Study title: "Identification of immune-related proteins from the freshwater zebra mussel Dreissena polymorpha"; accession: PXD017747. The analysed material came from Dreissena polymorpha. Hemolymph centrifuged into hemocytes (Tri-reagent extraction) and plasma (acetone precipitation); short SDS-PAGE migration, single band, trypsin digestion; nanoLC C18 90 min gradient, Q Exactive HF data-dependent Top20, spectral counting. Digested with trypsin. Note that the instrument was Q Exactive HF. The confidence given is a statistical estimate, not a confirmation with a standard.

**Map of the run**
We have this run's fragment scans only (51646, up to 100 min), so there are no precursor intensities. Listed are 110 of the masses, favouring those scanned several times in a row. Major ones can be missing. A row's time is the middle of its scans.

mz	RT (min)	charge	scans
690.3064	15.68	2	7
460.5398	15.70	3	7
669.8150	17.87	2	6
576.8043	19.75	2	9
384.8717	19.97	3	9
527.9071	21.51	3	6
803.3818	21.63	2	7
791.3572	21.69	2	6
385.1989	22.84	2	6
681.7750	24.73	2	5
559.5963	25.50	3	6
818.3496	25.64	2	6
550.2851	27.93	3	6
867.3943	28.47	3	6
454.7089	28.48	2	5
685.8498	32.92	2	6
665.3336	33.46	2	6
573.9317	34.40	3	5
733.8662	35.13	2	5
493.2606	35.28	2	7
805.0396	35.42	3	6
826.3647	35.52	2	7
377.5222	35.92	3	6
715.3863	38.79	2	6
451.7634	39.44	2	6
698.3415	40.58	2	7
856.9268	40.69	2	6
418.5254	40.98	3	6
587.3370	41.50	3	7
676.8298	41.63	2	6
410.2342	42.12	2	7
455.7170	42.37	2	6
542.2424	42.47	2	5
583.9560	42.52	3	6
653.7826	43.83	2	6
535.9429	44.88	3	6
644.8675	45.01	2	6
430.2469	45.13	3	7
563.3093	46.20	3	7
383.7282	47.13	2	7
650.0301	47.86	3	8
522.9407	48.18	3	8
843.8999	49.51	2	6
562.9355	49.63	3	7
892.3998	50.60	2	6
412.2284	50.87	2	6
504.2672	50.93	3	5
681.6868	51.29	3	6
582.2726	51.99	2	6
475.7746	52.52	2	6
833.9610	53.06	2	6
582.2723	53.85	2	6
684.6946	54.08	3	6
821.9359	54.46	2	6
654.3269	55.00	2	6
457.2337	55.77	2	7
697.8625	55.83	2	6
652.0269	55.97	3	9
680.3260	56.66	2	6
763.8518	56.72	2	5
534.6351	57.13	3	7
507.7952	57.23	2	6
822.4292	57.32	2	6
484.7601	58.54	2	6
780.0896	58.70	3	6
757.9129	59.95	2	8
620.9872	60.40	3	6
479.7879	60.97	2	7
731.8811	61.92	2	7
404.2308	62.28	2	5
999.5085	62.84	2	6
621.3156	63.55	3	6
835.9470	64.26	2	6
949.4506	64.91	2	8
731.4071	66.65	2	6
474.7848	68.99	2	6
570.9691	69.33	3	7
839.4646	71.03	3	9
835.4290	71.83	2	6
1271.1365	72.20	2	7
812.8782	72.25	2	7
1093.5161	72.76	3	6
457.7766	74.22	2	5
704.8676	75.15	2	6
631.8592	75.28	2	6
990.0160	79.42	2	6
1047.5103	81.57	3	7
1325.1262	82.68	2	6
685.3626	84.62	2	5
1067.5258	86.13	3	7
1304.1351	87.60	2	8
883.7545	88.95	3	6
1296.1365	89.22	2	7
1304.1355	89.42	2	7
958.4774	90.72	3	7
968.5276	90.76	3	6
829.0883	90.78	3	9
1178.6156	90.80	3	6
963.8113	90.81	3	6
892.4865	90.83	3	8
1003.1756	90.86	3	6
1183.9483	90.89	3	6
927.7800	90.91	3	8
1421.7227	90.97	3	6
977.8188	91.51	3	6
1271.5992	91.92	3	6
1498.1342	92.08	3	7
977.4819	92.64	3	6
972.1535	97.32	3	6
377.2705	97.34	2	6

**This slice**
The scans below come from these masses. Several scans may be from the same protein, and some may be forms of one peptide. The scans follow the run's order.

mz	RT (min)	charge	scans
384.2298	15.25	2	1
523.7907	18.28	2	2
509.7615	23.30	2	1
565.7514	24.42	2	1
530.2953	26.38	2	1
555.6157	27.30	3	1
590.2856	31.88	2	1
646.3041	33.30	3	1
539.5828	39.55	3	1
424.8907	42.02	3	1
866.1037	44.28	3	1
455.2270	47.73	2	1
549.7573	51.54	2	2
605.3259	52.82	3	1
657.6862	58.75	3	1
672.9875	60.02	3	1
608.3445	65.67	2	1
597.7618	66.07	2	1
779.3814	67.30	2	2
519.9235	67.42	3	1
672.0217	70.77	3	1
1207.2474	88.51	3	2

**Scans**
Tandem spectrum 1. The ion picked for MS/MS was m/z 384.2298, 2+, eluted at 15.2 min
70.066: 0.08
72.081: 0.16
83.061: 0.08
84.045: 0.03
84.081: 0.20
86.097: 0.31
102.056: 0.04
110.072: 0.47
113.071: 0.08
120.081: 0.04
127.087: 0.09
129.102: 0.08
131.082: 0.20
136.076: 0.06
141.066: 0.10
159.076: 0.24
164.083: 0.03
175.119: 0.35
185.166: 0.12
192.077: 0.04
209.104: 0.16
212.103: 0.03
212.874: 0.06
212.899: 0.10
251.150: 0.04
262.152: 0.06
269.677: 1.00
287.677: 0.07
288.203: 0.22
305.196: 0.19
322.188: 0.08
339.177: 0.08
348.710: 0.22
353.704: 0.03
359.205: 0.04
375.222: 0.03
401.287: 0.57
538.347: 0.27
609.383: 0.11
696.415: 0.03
Labelled peaks:
86.097 → immonium L/I
110.072 → immonium H
131.082 → a2
141.066 → b2-H2O
159.076 → b2
175.119 → y1
209.104 → internal AH
212.103 → b3-H2O
251.150 → internal HL
269.677 → y4++
288.203 → y2
305.196 → y5++
322.188 → internal AHL
348.710 → y6++
375.222 → precursor-H2O++
401.287 → y3
538.347 → y4
609.383 → y5
696.415 → y6
Peptide call: ASAHLIR
Probability correct: 99%
From: Beta-glucuronidase (DPMN_007002, A0A9D4MWH5)

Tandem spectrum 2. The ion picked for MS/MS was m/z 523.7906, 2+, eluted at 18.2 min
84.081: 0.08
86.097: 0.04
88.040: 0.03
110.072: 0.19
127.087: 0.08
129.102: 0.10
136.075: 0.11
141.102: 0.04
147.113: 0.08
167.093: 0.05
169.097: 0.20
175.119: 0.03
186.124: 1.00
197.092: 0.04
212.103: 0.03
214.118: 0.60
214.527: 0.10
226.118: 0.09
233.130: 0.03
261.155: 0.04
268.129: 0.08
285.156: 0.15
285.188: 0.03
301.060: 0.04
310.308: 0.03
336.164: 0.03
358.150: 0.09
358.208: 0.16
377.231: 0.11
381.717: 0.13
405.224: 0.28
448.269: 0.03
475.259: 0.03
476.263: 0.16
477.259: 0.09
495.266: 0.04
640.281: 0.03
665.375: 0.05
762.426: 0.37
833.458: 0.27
Labelled peaks:
84.081 → immonium K-NH3
86.097 → immonium L/I
110.072 → immonium H
129.102 → y1-H2O
141.102 → internal AP-CO
147.113 → y1
169.097 → internal AP
186.124 → a2
197.092 → b2-NH3
212.103 → internal PN
214.118 → b2
226.118 → internal APG
261.155 → y2
268.129 → b3-NH3
285.156 → b3
358.208 → y3
381.717 → y7++
405.224 → internal PGLH
477.259 → y4-H2O
495.266 → y4
665.375 → y6
762.426 → y7
833.458 → y8
Peptide call: NVAPGLHPNK
Probability correct: 99%
From: Dermatopontin (DPMN_014567, A0A9D4N9X5)

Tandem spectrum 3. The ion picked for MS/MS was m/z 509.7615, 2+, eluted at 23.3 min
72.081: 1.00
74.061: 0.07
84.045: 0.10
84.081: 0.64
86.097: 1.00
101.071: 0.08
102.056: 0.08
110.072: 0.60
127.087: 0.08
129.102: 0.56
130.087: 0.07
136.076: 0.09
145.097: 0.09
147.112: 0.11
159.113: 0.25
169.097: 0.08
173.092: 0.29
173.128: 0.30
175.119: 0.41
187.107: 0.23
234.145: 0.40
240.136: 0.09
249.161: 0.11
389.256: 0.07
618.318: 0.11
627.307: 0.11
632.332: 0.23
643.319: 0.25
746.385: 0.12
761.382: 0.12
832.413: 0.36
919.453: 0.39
Labelled peaks:
72.081 → immonium V
74.061 → immonium T
84.045 → immonium E-H2O
86.097 → immonium L/I
102.056 → immonium E
159.113 → a2
169.097 → b2-H2O
175.119 → y1
187.107 → b2
240.136 → b3-H2O
389.256 → y3
632.332 → y5
761.382 → y6
832.413 → y7
919.453 → y8
Peptide call: VSAENETLR
Probability correct: 99%
From: tRNA-binding domain-containing protein (DPMN_060387, A0A9D4C5N4)

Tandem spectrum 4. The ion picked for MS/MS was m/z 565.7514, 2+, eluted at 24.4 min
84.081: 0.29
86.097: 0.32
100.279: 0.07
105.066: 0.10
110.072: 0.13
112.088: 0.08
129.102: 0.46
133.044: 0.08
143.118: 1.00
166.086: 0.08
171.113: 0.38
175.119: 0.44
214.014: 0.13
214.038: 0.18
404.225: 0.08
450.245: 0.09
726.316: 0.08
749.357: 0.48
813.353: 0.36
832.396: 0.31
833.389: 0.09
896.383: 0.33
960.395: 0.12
Labelled peaks:
112.088 → immonium R-NH3
143.118 → a2
171.113 → b2
175.119 → y1
450.245 → y3
726.316 → y5
749.357 → y6-CH4SO
813.353 → y6
960.395 → y7
Peptide call: AVM[Oxidation]SEM[Oxidation]FQR
Probability correct: 99%
From: Beta-glucuronidase (DPMN_007002, A0A9D4MWH5)

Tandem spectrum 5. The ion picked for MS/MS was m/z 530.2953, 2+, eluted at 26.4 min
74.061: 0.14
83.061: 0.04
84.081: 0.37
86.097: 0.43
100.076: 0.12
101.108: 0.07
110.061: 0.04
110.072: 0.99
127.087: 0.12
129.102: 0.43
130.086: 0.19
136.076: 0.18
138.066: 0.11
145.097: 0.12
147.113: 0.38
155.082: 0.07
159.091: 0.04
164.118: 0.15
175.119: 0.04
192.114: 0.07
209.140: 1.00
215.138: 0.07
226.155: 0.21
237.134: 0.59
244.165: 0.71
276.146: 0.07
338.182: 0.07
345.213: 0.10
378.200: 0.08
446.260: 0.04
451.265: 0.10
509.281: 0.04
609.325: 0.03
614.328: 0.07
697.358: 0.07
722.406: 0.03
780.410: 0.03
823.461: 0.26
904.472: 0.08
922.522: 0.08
Labelled peaks:
74.061 → immonium T
84.081 → immonium K-NH3
86.097 → immonium L/I
101.108 → immonium K
110.072 → immonium H
129.102 → y1-H2O
130.086 → y1-NH3
136.076 → immonium Y
147.113 → y1
209.140 → a2
215.138 → internal TL
226.155 → y2-H2O
237.134 → b2
244.165 → y2
338.182 → b3
345.213 → y3
378.200 → internal TLY
446.260 → y4
451.265 → b4
609.325 → y5
614.328 → b5
722.406 → y6
823.461 → y7
922.522 → y8
Peptide call: HVTLYTTPK
Probability correct: 99%
From: Beta-glucuronidase (DPMN_007002, A0A9D4MWH5)

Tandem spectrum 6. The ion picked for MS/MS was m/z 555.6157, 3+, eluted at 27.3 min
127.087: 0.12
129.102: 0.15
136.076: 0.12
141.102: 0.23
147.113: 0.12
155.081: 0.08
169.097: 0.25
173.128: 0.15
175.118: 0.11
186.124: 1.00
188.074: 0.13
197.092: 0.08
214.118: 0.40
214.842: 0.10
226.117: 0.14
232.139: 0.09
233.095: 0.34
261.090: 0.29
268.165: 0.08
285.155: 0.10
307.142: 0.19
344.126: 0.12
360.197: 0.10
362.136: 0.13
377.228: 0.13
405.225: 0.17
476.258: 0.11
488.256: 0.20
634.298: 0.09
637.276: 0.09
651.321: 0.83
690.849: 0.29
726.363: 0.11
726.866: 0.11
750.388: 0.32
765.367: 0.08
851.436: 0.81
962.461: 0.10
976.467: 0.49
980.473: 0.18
Relative to scan 2, the neutral mass is about 618.26 Da heavier. Recurring here: that scan's b2, b3 and y1. Moved by the same mass, divided by the ion's charge: scan 2's y3 to 976.467 (y8 here), y7++ to 690.849 (y12++ here).
Labelled peaks:
129.102 → y1-H2O
147.113 → y1
186.124 → a2
197.092 → b2-NH3
214.118 → b2
226.117 → internal APG
268.165 → internal VAP
285.155 → b3
307.142 → y2
405.225 → internal PGLH
637.276 → y5
690.849 → y12++
726.363 → y13++
726.866 → y13++ iso1
765.367 → y6
976.467 → y8
Peptide call: NVAPGLHPNKGSWC[Carbamidomethyl]K
Probability correct: 99%
From: Dermatopontin (DPMN_014567, A0A9D4N9X5)
Probably mixed in: METVYQQGR/2 at m/z 556.26, with y1 175.118, y2 232.139, b2 261.090, y3 360.197, b3 362.136, y4 488.256, y5 651.321, y6 750.388, y7 851.436, y8 980.473

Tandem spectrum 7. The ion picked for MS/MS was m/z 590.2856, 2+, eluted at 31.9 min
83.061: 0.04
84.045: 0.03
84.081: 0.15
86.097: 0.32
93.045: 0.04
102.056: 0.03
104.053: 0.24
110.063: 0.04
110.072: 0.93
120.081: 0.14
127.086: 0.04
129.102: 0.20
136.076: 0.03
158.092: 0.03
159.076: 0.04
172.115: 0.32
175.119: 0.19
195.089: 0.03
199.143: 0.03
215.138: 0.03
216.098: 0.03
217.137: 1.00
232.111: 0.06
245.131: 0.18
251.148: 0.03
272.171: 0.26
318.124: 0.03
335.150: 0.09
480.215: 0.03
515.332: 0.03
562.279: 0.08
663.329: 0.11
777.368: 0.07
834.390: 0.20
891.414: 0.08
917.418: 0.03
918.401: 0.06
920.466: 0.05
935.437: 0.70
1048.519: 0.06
Labelled peaks:
86.097 → immonium L/I
104.053 → immonium M
158.092 → y1-NH3
159.076 → internal TG
175.119 → y1
215.138 → internal IT
216.098 → internal NT
217.137 → a2
245.131 → b2
318.124 → y2-NH3
335.150 → y2
562.279 → y4
663.329 → y5
777.368 → y6
834.390 → y7
917.418 → y8-H2O
935.437 → y8
1048.519 → y9
Peptide call: MITGNTNIC[Carbamidomethyl]R
Probability correct: 99%
From: Beta-glucuronidase (DPMN_007002, A0A9D4MWH5)

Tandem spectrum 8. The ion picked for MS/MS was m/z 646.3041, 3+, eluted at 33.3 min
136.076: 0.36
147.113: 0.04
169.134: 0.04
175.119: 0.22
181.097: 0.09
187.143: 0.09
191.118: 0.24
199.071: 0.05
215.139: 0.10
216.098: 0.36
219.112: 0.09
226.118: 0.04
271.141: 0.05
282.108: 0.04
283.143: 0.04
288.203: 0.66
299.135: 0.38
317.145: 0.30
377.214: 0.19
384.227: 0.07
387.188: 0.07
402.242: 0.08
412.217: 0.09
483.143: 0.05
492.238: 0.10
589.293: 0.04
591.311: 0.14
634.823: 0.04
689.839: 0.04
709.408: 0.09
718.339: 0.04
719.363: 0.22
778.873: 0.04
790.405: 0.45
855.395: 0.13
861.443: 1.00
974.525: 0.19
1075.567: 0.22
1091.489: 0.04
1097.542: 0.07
Labelled peaks:
136.076 → immonium Y
175.119 → y1
191.118 → a2
219.112 → b2
288.203 → y2
589.293 → y5
689.839 → y12-NH3++
718.339 → y6
855.395 → y7
1097.542 → y9
Peptide call: AFYC[Carbamidomethyl]QGINKHEDADIR
Probability correct: 90%
From: Beta-glucuronidase (DPMN_007002, A0A9D4MWH5)

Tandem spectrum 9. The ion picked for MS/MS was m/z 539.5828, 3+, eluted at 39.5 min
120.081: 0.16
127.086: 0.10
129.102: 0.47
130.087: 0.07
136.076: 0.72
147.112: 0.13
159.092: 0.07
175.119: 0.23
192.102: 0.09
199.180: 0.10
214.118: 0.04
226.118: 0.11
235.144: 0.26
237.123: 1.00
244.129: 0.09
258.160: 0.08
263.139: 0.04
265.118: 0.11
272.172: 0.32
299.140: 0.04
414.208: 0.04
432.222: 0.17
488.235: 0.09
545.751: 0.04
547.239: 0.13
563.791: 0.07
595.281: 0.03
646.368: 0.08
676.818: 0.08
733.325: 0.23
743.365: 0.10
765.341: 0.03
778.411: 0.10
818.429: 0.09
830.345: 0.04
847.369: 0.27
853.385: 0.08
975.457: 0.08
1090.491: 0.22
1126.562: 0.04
Labelled peaks:
136.076 → immonium Y
159.092 → immonium W
175.119 → y1
235.144 → internal YV-CO
237.123 → a2
244.129 → internal DK
263.139 → internal YV
265.118 → b2
414.208 → y3-H2O
432.222 → y3
488.235 → y7++
545.751 → y8++
595.281 → y9++
676.818 → y10++
733.325 → y5
830.345 → y6-NH3
847.369 → y6
975.457 → y7
1090.491 → y8
Peptide call: TYYVDKNWDQER
Probability correct: 99%
From: Beta-glucuronidase (DPMN_007002, A0A9D4MWH5)

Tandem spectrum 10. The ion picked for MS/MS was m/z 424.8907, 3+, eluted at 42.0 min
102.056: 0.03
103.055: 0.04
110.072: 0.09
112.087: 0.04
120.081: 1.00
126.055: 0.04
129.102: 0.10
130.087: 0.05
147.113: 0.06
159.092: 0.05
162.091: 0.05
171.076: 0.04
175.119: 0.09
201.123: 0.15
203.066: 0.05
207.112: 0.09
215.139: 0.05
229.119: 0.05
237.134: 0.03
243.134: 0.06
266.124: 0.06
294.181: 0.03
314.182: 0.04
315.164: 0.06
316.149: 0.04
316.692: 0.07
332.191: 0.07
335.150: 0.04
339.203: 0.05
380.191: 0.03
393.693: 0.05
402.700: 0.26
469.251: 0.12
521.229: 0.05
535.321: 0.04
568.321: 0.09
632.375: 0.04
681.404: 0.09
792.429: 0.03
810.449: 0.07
Labelled peaks:
102.056 → immonium E
110.072 → immonium H
120.081 → immonium F
129.102 → y1-H2O
130.087 → y1-NH3
147.113 → y1
201.123 → internal DL-CO
203.066 → internal SD
207.112 → a2
215.139 → internal LE-CO
229.119 → internal DL
237.134 → internal VH
243.134 → internal LE
266.124 → internal HQ
314.182 → y3-H2O
315.164 → y3-NH3
316.149 → internal SDL
332.191 → y3
469.251 → y4
568.321 → y5
681.404 → y6
792.429 → y7-H2O
810.449 → y7
Peptide call: FSDLEIVHQGK
Probability correct: 99%
From: C1q domain-containing protein (DPMN_135778, A0A9D4G4K0)

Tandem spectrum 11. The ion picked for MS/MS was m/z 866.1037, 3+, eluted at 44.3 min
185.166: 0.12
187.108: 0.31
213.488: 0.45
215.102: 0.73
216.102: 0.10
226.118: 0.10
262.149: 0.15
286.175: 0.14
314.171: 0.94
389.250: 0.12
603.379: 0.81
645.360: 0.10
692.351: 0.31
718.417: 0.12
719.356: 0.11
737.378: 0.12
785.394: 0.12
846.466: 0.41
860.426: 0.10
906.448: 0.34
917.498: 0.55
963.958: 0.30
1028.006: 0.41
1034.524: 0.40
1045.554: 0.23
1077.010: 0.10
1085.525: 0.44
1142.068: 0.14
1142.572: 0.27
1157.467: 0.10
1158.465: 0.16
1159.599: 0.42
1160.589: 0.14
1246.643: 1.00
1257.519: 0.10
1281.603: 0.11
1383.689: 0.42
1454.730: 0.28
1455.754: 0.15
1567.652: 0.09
Labelled peaks:
187.108 → a2
215.102 → b2
286.175 → a3
314.171 → b3
389.250 → y3
603.379 → y5
692.351 → y12++
718.417 → y6
719.356 → b14++
785.394 → b7
846.466 → y7
860.426 → precursor-NH3+++
906.448 → y17++
917.498 → y8
963.958 → y18++
1028.006 → y19++
1045.554 → y9
1077.010 → y20-NH3++
1085.525 → y20++
1142.068 → y21++
1142.572 → b11
1159.599 → y10
1246.643 → y11
1383.689 → y12
1454.730 → y13
Peptide call: VDVIDKDGNSVAHSNQAQDTLTIR
Probability correct: 99%
From: Beta-glucuronidase (DPMN_007002, A0A9D4MWH5)

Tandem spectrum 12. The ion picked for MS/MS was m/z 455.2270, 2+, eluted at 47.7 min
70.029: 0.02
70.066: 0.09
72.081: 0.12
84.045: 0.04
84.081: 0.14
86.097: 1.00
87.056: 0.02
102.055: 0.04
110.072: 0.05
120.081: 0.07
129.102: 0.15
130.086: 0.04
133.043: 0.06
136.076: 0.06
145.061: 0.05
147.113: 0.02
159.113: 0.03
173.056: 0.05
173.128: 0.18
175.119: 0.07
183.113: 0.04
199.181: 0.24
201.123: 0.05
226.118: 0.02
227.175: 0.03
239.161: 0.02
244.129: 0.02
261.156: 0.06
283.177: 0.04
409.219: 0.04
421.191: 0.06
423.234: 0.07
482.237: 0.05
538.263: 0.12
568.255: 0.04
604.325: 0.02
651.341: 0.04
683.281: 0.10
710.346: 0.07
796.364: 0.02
Labelled peaks:
84.081 → immonium K-NH3
86.097 → immonium L/I
87.056 → immonium N
120.081 → immonium F
129.102 → y1-H2O
130.086 → y1-NH3
133.043 → immonium C(cam)
147.113 → y1
199.181 → a2
227.175 → b2
244.129 → y2-NH3
261.156 → y2
421.191 → y3
568.255 → y4
683.281 → y5
796.364 → y6
Peptide call: LLDFC[Carbamidomethyl]NK
Probability correct: 95%
From: NADP-dependent oxidoreductase domain-containing protein (DPMN_014309, A0A9D4S3C2)

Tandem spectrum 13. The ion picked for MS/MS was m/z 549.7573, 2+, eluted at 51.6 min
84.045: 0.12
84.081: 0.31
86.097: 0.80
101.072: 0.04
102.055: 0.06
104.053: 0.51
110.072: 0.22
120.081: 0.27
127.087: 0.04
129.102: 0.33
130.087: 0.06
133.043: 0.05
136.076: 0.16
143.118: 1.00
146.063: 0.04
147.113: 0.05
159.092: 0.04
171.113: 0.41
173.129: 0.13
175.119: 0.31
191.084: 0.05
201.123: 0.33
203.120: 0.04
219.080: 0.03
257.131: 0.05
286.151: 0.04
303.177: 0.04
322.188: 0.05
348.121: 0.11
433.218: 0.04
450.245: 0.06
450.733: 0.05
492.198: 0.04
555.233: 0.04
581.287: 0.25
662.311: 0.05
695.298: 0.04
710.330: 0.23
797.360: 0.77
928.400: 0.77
Relative to scan 4, the neutral mass is about 31.99 Da lighter. Recurring here: that scan's b2, y1 and y3. Moved by the same mass: that scan's y7 to 928.400.
Labelled peaks:
84.045 → immonium E-H2O
101.072 → immonium Q
102.055 → immonium E
104.053 → immonium M
120.081 → immonium F
143.118 → a2
171.113 → b2
175.119 → y1
191.084 → internal MS-CO
219.080 → internal MS
286.151 → y2-NH3
303.177 → y2
348.121 → internal MSE
433.218 → y3-NH3
450.245 → y3
581.287 → y4
710.330 → y5
797.360 → y6
928.400 → y7
Peptide call: AVMSEMFQR
Probability correct: 99%
From: Beta-glucuronidase (DPMN_007002, A0A9D4MWH5)

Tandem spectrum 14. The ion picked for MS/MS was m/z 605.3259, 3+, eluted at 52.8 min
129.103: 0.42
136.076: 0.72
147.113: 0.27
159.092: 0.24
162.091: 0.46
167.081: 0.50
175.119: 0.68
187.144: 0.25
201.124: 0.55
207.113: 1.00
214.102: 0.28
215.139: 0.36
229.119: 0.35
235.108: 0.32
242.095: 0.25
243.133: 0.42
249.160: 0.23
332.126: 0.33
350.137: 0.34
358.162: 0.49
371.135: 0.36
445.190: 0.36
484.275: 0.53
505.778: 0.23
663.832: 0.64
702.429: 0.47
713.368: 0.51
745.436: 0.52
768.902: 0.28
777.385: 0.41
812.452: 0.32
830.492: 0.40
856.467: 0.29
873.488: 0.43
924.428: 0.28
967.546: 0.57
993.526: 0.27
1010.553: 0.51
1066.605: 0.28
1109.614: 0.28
Against scan 10, this peptide measures about 541.31 Da heavier. Shifted by that mass: scan 10's y3 to 873.488 (y7 here), y4 to 1010.553 (y8 here), y5 to 1109.614 (y9 here).
Labelled peaks:
175.119 → y1
207.113 → a2
235.108 → b2
332.126 → b3-H2O
350.137 → b3
358.162 → internal DLE
445.190 → internal SDLE
505.778 → y8++
745.436 → y6
856.467 → y7-NH3
873.488 → y7
993.526 → y8-NH3
1010.553 → y8
1109.614 → y9
Peptide call: FSDLEIVHQGK[Carbamyl]TLQR
Probability correct: 85%
Competing matches: another sequence or form 15%
From: C1q domain-containing protein (DPMN_135778, A0A9D4G4K0)

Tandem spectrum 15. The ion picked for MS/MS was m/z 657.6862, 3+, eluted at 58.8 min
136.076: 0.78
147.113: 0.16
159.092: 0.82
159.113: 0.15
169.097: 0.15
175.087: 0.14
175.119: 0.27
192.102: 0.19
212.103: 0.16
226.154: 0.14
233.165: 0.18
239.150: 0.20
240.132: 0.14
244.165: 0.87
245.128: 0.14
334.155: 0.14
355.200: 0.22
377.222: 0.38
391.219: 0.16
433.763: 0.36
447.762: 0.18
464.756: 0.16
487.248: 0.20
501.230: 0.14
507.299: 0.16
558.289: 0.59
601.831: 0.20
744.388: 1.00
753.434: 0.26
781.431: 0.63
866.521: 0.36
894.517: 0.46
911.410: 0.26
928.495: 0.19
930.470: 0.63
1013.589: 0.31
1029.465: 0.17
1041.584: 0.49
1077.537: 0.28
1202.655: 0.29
Labelled peaks:
147.113 → y1
159.092 → immonium W
169.097 → internal PA
226.154 → y2-H2O
244.165 → y2
334.155 → internal FW
355.200 → y3-H2O
391.219 → b7++
447.762 → b8++
487.248 → y4
558.289 → y5
744.388 → y7
753.434 → a7
781.431 → b7
866.521 → a8
894.517 → b8
930.470 → y8
1013.589 → a9
1041.584 → b9
1077.537 → y9
Peptide call: DKNRPAVIFWSVANEPK
Probability correct: 99%
From: Beta-glucuronidase (DPMN_007002, A0A9D4MWH5)

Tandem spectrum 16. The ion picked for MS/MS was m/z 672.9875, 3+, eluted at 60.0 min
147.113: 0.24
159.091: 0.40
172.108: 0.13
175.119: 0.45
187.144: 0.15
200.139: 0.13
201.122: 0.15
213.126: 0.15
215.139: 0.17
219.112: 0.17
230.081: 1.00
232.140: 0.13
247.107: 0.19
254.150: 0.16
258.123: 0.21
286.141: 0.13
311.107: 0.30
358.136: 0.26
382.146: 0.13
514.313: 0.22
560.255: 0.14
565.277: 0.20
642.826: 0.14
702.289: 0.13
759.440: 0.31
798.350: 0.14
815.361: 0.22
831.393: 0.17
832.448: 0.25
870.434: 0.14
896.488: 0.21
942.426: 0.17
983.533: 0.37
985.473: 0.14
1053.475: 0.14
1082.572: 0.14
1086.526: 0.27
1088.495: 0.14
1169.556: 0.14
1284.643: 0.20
Labelled peaks:
159.091 → immonium W
175.119 → y1
247.107 → b2-CH4SO
311.107 → b2
382.146 → b3
642.826 → y11++
759.440 → y6
896.488 → y7
983.533 → y8
1284.643 → y11
Peptide call: YM[Oxidation]AWYSDVSHTELIQR as its M+2 isotope
Probability correct: 85%
Competing matches: another sequence or form 15%
From: Beta-glucuronidase (DPMN_007002, A0A9D4MWH5)

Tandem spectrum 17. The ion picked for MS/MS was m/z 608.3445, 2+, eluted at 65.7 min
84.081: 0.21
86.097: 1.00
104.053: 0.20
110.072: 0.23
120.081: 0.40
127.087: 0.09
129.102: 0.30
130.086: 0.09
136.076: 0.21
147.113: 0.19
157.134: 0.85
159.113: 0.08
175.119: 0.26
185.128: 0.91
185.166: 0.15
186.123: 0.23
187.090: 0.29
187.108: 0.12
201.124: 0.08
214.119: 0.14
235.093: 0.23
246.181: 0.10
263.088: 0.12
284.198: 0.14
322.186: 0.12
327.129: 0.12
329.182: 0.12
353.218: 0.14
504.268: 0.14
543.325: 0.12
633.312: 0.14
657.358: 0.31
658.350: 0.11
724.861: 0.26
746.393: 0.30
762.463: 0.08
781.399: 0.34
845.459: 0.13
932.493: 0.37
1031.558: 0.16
Labelled peaks:
84.081 → immonium K-NH3
86.097 → immonium L/I
129.102 → y1-H2O
130.086 → y1-NH3
147.113 → y1
157.134 → a2
159.113 → internal VS-CO
185.128 → b2
187.108 → internal VS
246.181 → y2
284.198 → b3
353.218 → b4-H2O
504.268 → y4
633.312 → y5
746.393 → y6
845.459 → y7
932.493 → y8
1031.558 → y9
Peptide call: ALVSVIEEEVK
Probability correct: 99%
From: Fibrinogen C-terminal domain-containing protein (DPMN_173084, A0A9D4IGM4)

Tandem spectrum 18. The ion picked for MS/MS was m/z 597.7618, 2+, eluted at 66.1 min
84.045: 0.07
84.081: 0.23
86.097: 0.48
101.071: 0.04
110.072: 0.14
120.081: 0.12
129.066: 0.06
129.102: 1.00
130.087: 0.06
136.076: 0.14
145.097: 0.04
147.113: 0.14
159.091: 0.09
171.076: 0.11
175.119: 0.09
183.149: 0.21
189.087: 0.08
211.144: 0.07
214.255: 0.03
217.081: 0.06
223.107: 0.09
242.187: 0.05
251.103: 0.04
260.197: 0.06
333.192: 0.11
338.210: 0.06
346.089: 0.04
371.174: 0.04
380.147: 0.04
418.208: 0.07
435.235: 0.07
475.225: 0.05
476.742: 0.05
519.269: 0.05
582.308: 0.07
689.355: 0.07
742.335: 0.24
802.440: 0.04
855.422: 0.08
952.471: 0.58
Labelled peaks:
84.081 → immonium K-NH3
86.097 → immonium L/I
129.102 → y1-H2O
130.087 → y1-NH3
147.113 → y1
159.091 → immonium W
189.087 → a2
217.081 → b2
333.192 → y2
346.089 → internal DDD
519.269 → y3
Peptide call: TDDDDIWWK as its M+1 isotope
Probability correct: 65%
Competing matches: another sequence or form 35%
From: N-acyl-aliphatic-L-amino acid amidohydrolase (DPMN_118099, A0A9D4GJG0), if the peptide is right

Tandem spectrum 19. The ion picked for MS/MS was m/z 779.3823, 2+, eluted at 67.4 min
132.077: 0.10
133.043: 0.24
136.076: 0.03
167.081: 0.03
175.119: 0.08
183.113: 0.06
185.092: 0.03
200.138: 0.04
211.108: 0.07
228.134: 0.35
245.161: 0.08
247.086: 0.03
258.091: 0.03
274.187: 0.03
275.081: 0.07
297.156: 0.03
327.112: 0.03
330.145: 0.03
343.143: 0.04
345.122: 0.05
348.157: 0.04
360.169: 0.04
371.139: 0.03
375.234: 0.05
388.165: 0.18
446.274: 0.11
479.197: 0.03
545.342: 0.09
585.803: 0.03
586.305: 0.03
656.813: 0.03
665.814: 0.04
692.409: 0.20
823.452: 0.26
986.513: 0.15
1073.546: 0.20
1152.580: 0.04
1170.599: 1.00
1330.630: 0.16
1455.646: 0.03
Labelled peaks:
133.043 → immonium C(cam)
136.076 → immonium Y
167.081 → internal PS-H2O
175.119 → y1
185.092 → internal PS
200.138 → a2
211.108 → b2-NH3
228.134 → b2
247.086 → internal NC[Carbamidomethyl]-CO
258.091 → internal C[Carbamidomethyl]P
274.187 → y2
275.081 → internal NC[Carbamidomethyl]
327.112 → internal C[Carbamidomethyl]PS-H2O
330.145 → internal PSY-H2O
345.122 → internal C[Carbamidomethyl]PS
348.157 → internal PSY
360.169 → a3
371.139 → b3-NH3
375.234 → y3
388.165 → b3
446.274 → y4
479.197 → internal PSYM
545.342 → y5
585.803 → y10++
586.305 → y10++ iso1
656.813 → y11-H2O++
665.814 → y11++
692.409 → y6
823.452 → y7
986.513 → y8
1073.546 → y9
1152.580 → y10-H2O
1170.599 → y10
1330.630 → y11
Peptide call: INC[Carbamidomethyl]PSYMFVATVR
Probability correct: 99%
From: Dermatopontin (DPMN_014567, A0A9D4N9X5)

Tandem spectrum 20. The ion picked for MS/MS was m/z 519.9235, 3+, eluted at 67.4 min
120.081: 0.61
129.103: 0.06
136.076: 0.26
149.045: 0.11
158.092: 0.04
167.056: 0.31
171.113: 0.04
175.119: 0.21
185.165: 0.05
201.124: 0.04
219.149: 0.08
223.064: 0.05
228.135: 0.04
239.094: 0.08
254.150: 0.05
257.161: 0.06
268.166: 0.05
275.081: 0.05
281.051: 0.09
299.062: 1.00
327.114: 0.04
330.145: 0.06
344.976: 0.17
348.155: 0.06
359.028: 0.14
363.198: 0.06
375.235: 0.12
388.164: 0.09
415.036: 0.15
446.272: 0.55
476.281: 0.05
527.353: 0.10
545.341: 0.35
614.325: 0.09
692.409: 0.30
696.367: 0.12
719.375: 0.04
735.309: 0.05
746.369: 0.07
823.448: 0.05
The same neutral mass as scan 19, in a different charge state and at about the same time. The peaks in common include scan 19's b2, b3, y1, y3, y4, y5, y6 and y7.
Labelled peaks:
120.081 → immonium F
136.076 → immonium Y
158.092 → y1-NH3
171.113 → internal VA
175.119 → y1
201.124 → internal TV
228.135 → b2
257.161 → y2-NH3
275.081 → internal NC[Carbamidomethyl]
330.145 → internal PSY-H2O
348.155 → internal PSY
375.235 → y3
388.164 → b3
446.272 → y4
545.341 → y5
692.409 → y6
735.309 → b6
823.448 → y7
Peptide call: INC[Carbamidomethyl]PSYMFVATVR
Probability correct: 99%
From: Dermatopontin (DPMN_014567, A0A9D4N9X5)
Probably mixed in: SRIEQMLGYLSTR/3 at m/z 518.61, with y3 363.198, y4 476.281, b5 614.325, y6 696.367

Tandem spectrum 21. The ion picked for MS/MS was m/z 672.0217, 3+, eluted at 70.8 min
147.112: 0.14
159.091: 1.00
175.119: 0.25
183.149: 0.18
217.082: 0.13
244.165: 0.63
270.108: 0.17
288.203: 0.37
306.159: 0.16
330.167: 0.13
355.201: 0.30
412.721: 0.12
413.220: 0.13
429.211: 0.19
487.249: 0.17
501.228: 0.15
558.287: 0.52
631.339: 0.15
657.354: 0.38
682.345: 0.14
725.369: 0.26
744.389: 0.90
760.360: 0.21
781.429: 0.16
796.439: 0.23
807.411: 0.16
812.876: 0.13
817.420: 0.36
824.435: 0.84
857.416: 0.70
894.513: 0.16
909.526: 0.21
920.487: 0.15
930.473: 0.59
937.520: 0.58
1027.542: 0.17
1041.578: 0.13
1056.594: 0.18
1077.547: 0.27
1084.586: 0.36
Against scan 15, the neutral mass is about 43.01 Da heavier. Recurring here: scan 15's y1, y2, y4, y5, y7 and y8. Shifted by that mass, divided by the ion's charge: scan 15's b7 to 824.435, b7++ to 412.721, b8 to 937.520, b9 to 1084.586.
Labelled peaks:
147.112 → y1
159.091 → immonium W
244.165 → y2
270.108 → b2-NH3
355.201 → y3-H2O
412.721 → b7++
413.220 → b7++ iso1
487.249 → y4
558.287 → y5
657.354 → y6
725.369 → b6
744.389 → y7
796.439 → a7
807.411 → b7-NH3
824.435 → b7
909.526 → a8
920.487 → b8-NH3
930.473 → y8
937.520 → b8
1056.594 → a9
1084.586 → b9
Peptide call: DK[Carbamyl]NRPAVIFWSVANEPK
Probability correct: 90%
From: Beta-glucuronidase (DPMN_007002, A0A9D4MWH5)

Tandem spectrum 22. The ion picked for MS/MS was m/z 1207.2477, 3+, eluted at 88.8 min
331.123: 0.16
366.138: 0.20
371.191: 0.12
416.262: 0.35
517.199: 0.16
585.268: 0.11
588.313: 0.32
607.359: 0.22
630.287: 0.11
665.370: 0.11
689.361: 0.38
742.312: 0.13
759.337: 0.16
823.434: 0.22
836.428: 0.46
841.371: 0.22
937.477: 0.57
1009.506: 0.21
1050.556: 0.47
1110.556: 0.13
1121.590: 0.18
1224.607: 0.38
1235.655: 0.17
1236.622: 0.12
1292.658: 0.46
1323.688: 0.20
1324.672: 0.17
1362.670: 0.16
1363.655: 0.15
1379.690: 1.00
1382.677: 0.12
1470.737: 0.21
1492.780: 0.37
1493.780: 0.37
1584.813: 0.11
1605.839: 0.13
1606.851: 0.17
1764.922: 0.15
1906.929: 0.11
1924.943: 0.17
Labelled peaks: no ion series assigned
Peptide call: no reliable match
A peptide near this m/z would explain some peaks: TDNWLEVYGAETSNIC[Carbamidomethyl]GTLISGNALTFTGDQLR/3 at m/z 1206.25, with b3 331.123, y3 416.262, y5 588.313, b5 630.287, y6 689.361, y7 836.428, y8 937.477, y9 1050.556, y10 1121.590, y12 1292.658, y13 1379.690, y14 1492.780

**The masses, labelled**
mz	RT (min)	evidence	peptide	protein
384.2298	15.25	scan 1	ASAHLIR	Beta-glucuronidase (A0A9D4MWH5)
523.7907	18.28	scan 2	NVAPGLHPNK	Dermatopontin (A0A9D4N9X5)
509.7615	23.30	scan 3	VSAENETLR	tRNA-binding domain-containing protein (A0A9D4C5N4)
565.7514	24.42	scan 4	AVM[Oxidation]SEM[Oxidation]FQR	Beta-glucuronidase (A0A9D4MWH5)
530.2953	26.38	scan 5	HVTLYTTPK	Beta-glucuronidase (A0A9D4MWH5)
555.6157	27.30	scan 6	NVAPGLHPNKGSWC[Carbamidomethyl]K	Dermatopontin (A0A9D4N9X5)
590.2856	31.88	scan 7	MITGNTNIC[Carbamidomethyl]R	Beta-glucuronidase (A0A9D4MWH5)
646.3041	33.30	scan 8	AFYC[Carbamidomethyl]QGINKHEDADIR	Beta-glucuronidase (A0A9D4MWH5)
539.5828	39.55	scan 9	TYYVDKNWDQER	Beta-glucuronidase (A0A9D4MWH5)
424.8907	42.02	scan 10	FSDLEIVHQGK	C1q domain-containing protein (A0A9D4G4K0)
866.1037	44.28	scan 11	VDVIDKDGNSVAHSNQAQDTLTIR	Beta-glucuronidase (A0A9D4MWH5)
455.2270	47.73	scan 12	LLDFC[Carbamidomethyl]NK	NADP-dependent oxidoreductase domain-containing protein (A0A9D4S3C2)
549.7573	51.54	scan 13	AVMSEMFQR	Beta-glucuronidase (A0A9D4MWH5)
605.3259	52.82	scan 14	FSDLEIVHQGK[Carbamyl]TLQR	C1q domain-containing protein (A0A9D4G4K0)
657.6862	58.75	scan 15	DKNRPAVIFWSVANEPK	Beta-glucuronidase (A0A9D4MWH5)
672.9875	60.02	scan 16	YM[Oxidation]AWYSDVSHTELIQR as its M+2 isotope	Beta-glucuronidase (A0A9D4MWH5)
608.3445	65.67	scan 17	ALVSVIEEEVK	Fibrinogen C-terminal domain-containing protein (A0A9D4IGM4)
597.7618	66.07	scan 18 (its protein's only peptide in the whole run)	TDDDDIWWK as its M+1 isotope (uncertain)	N-acyl-aliphatic-L-amino acid amidohydrolase (A0A9D4GJG0), if the peptide is right (rests on one peptide)
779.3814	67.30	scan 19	INC[Carbamidomethyl]PSYMFVATVR	Dermatopontin (A0A9D4N9X5)
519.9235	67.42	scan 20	INC[Carbamidomethyl]PSYMFVATVR	Dermatopontin (A0A9D4N9X5)
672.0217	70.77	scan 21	DK[Carbamyl]NRPAVIFWSVANEPK	Beta-glucuronidase (A0A9D4MWH5)
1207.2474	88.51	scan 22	not assigned	-

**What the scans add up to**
- Scans 1, 4, 5, 7, 8, 9, 11, 13, 15, 16 and 21: 9 peptides of Beta-glucuronidase (DPMN_007002, A0A9D4MWH5). These scans cover residues 109-120, 216-224, 261-284, 342-357, 428-453, 504-519, 617-623 and 629-638 of its 639 residues.
- Scans 2, 6, 19 and 20: 3 peptides of Dermatopontin (DPMN_014567, A0A9D4N9X5). These scans cover residues 30-42 and 60-74 of its 177 residues.
- Scans 10 and 14: 2 peptides of C1q domain-containing protein (DPMN_135778, A0A9D4G4K0). These scans cover residues 48-62 of its 116 residues.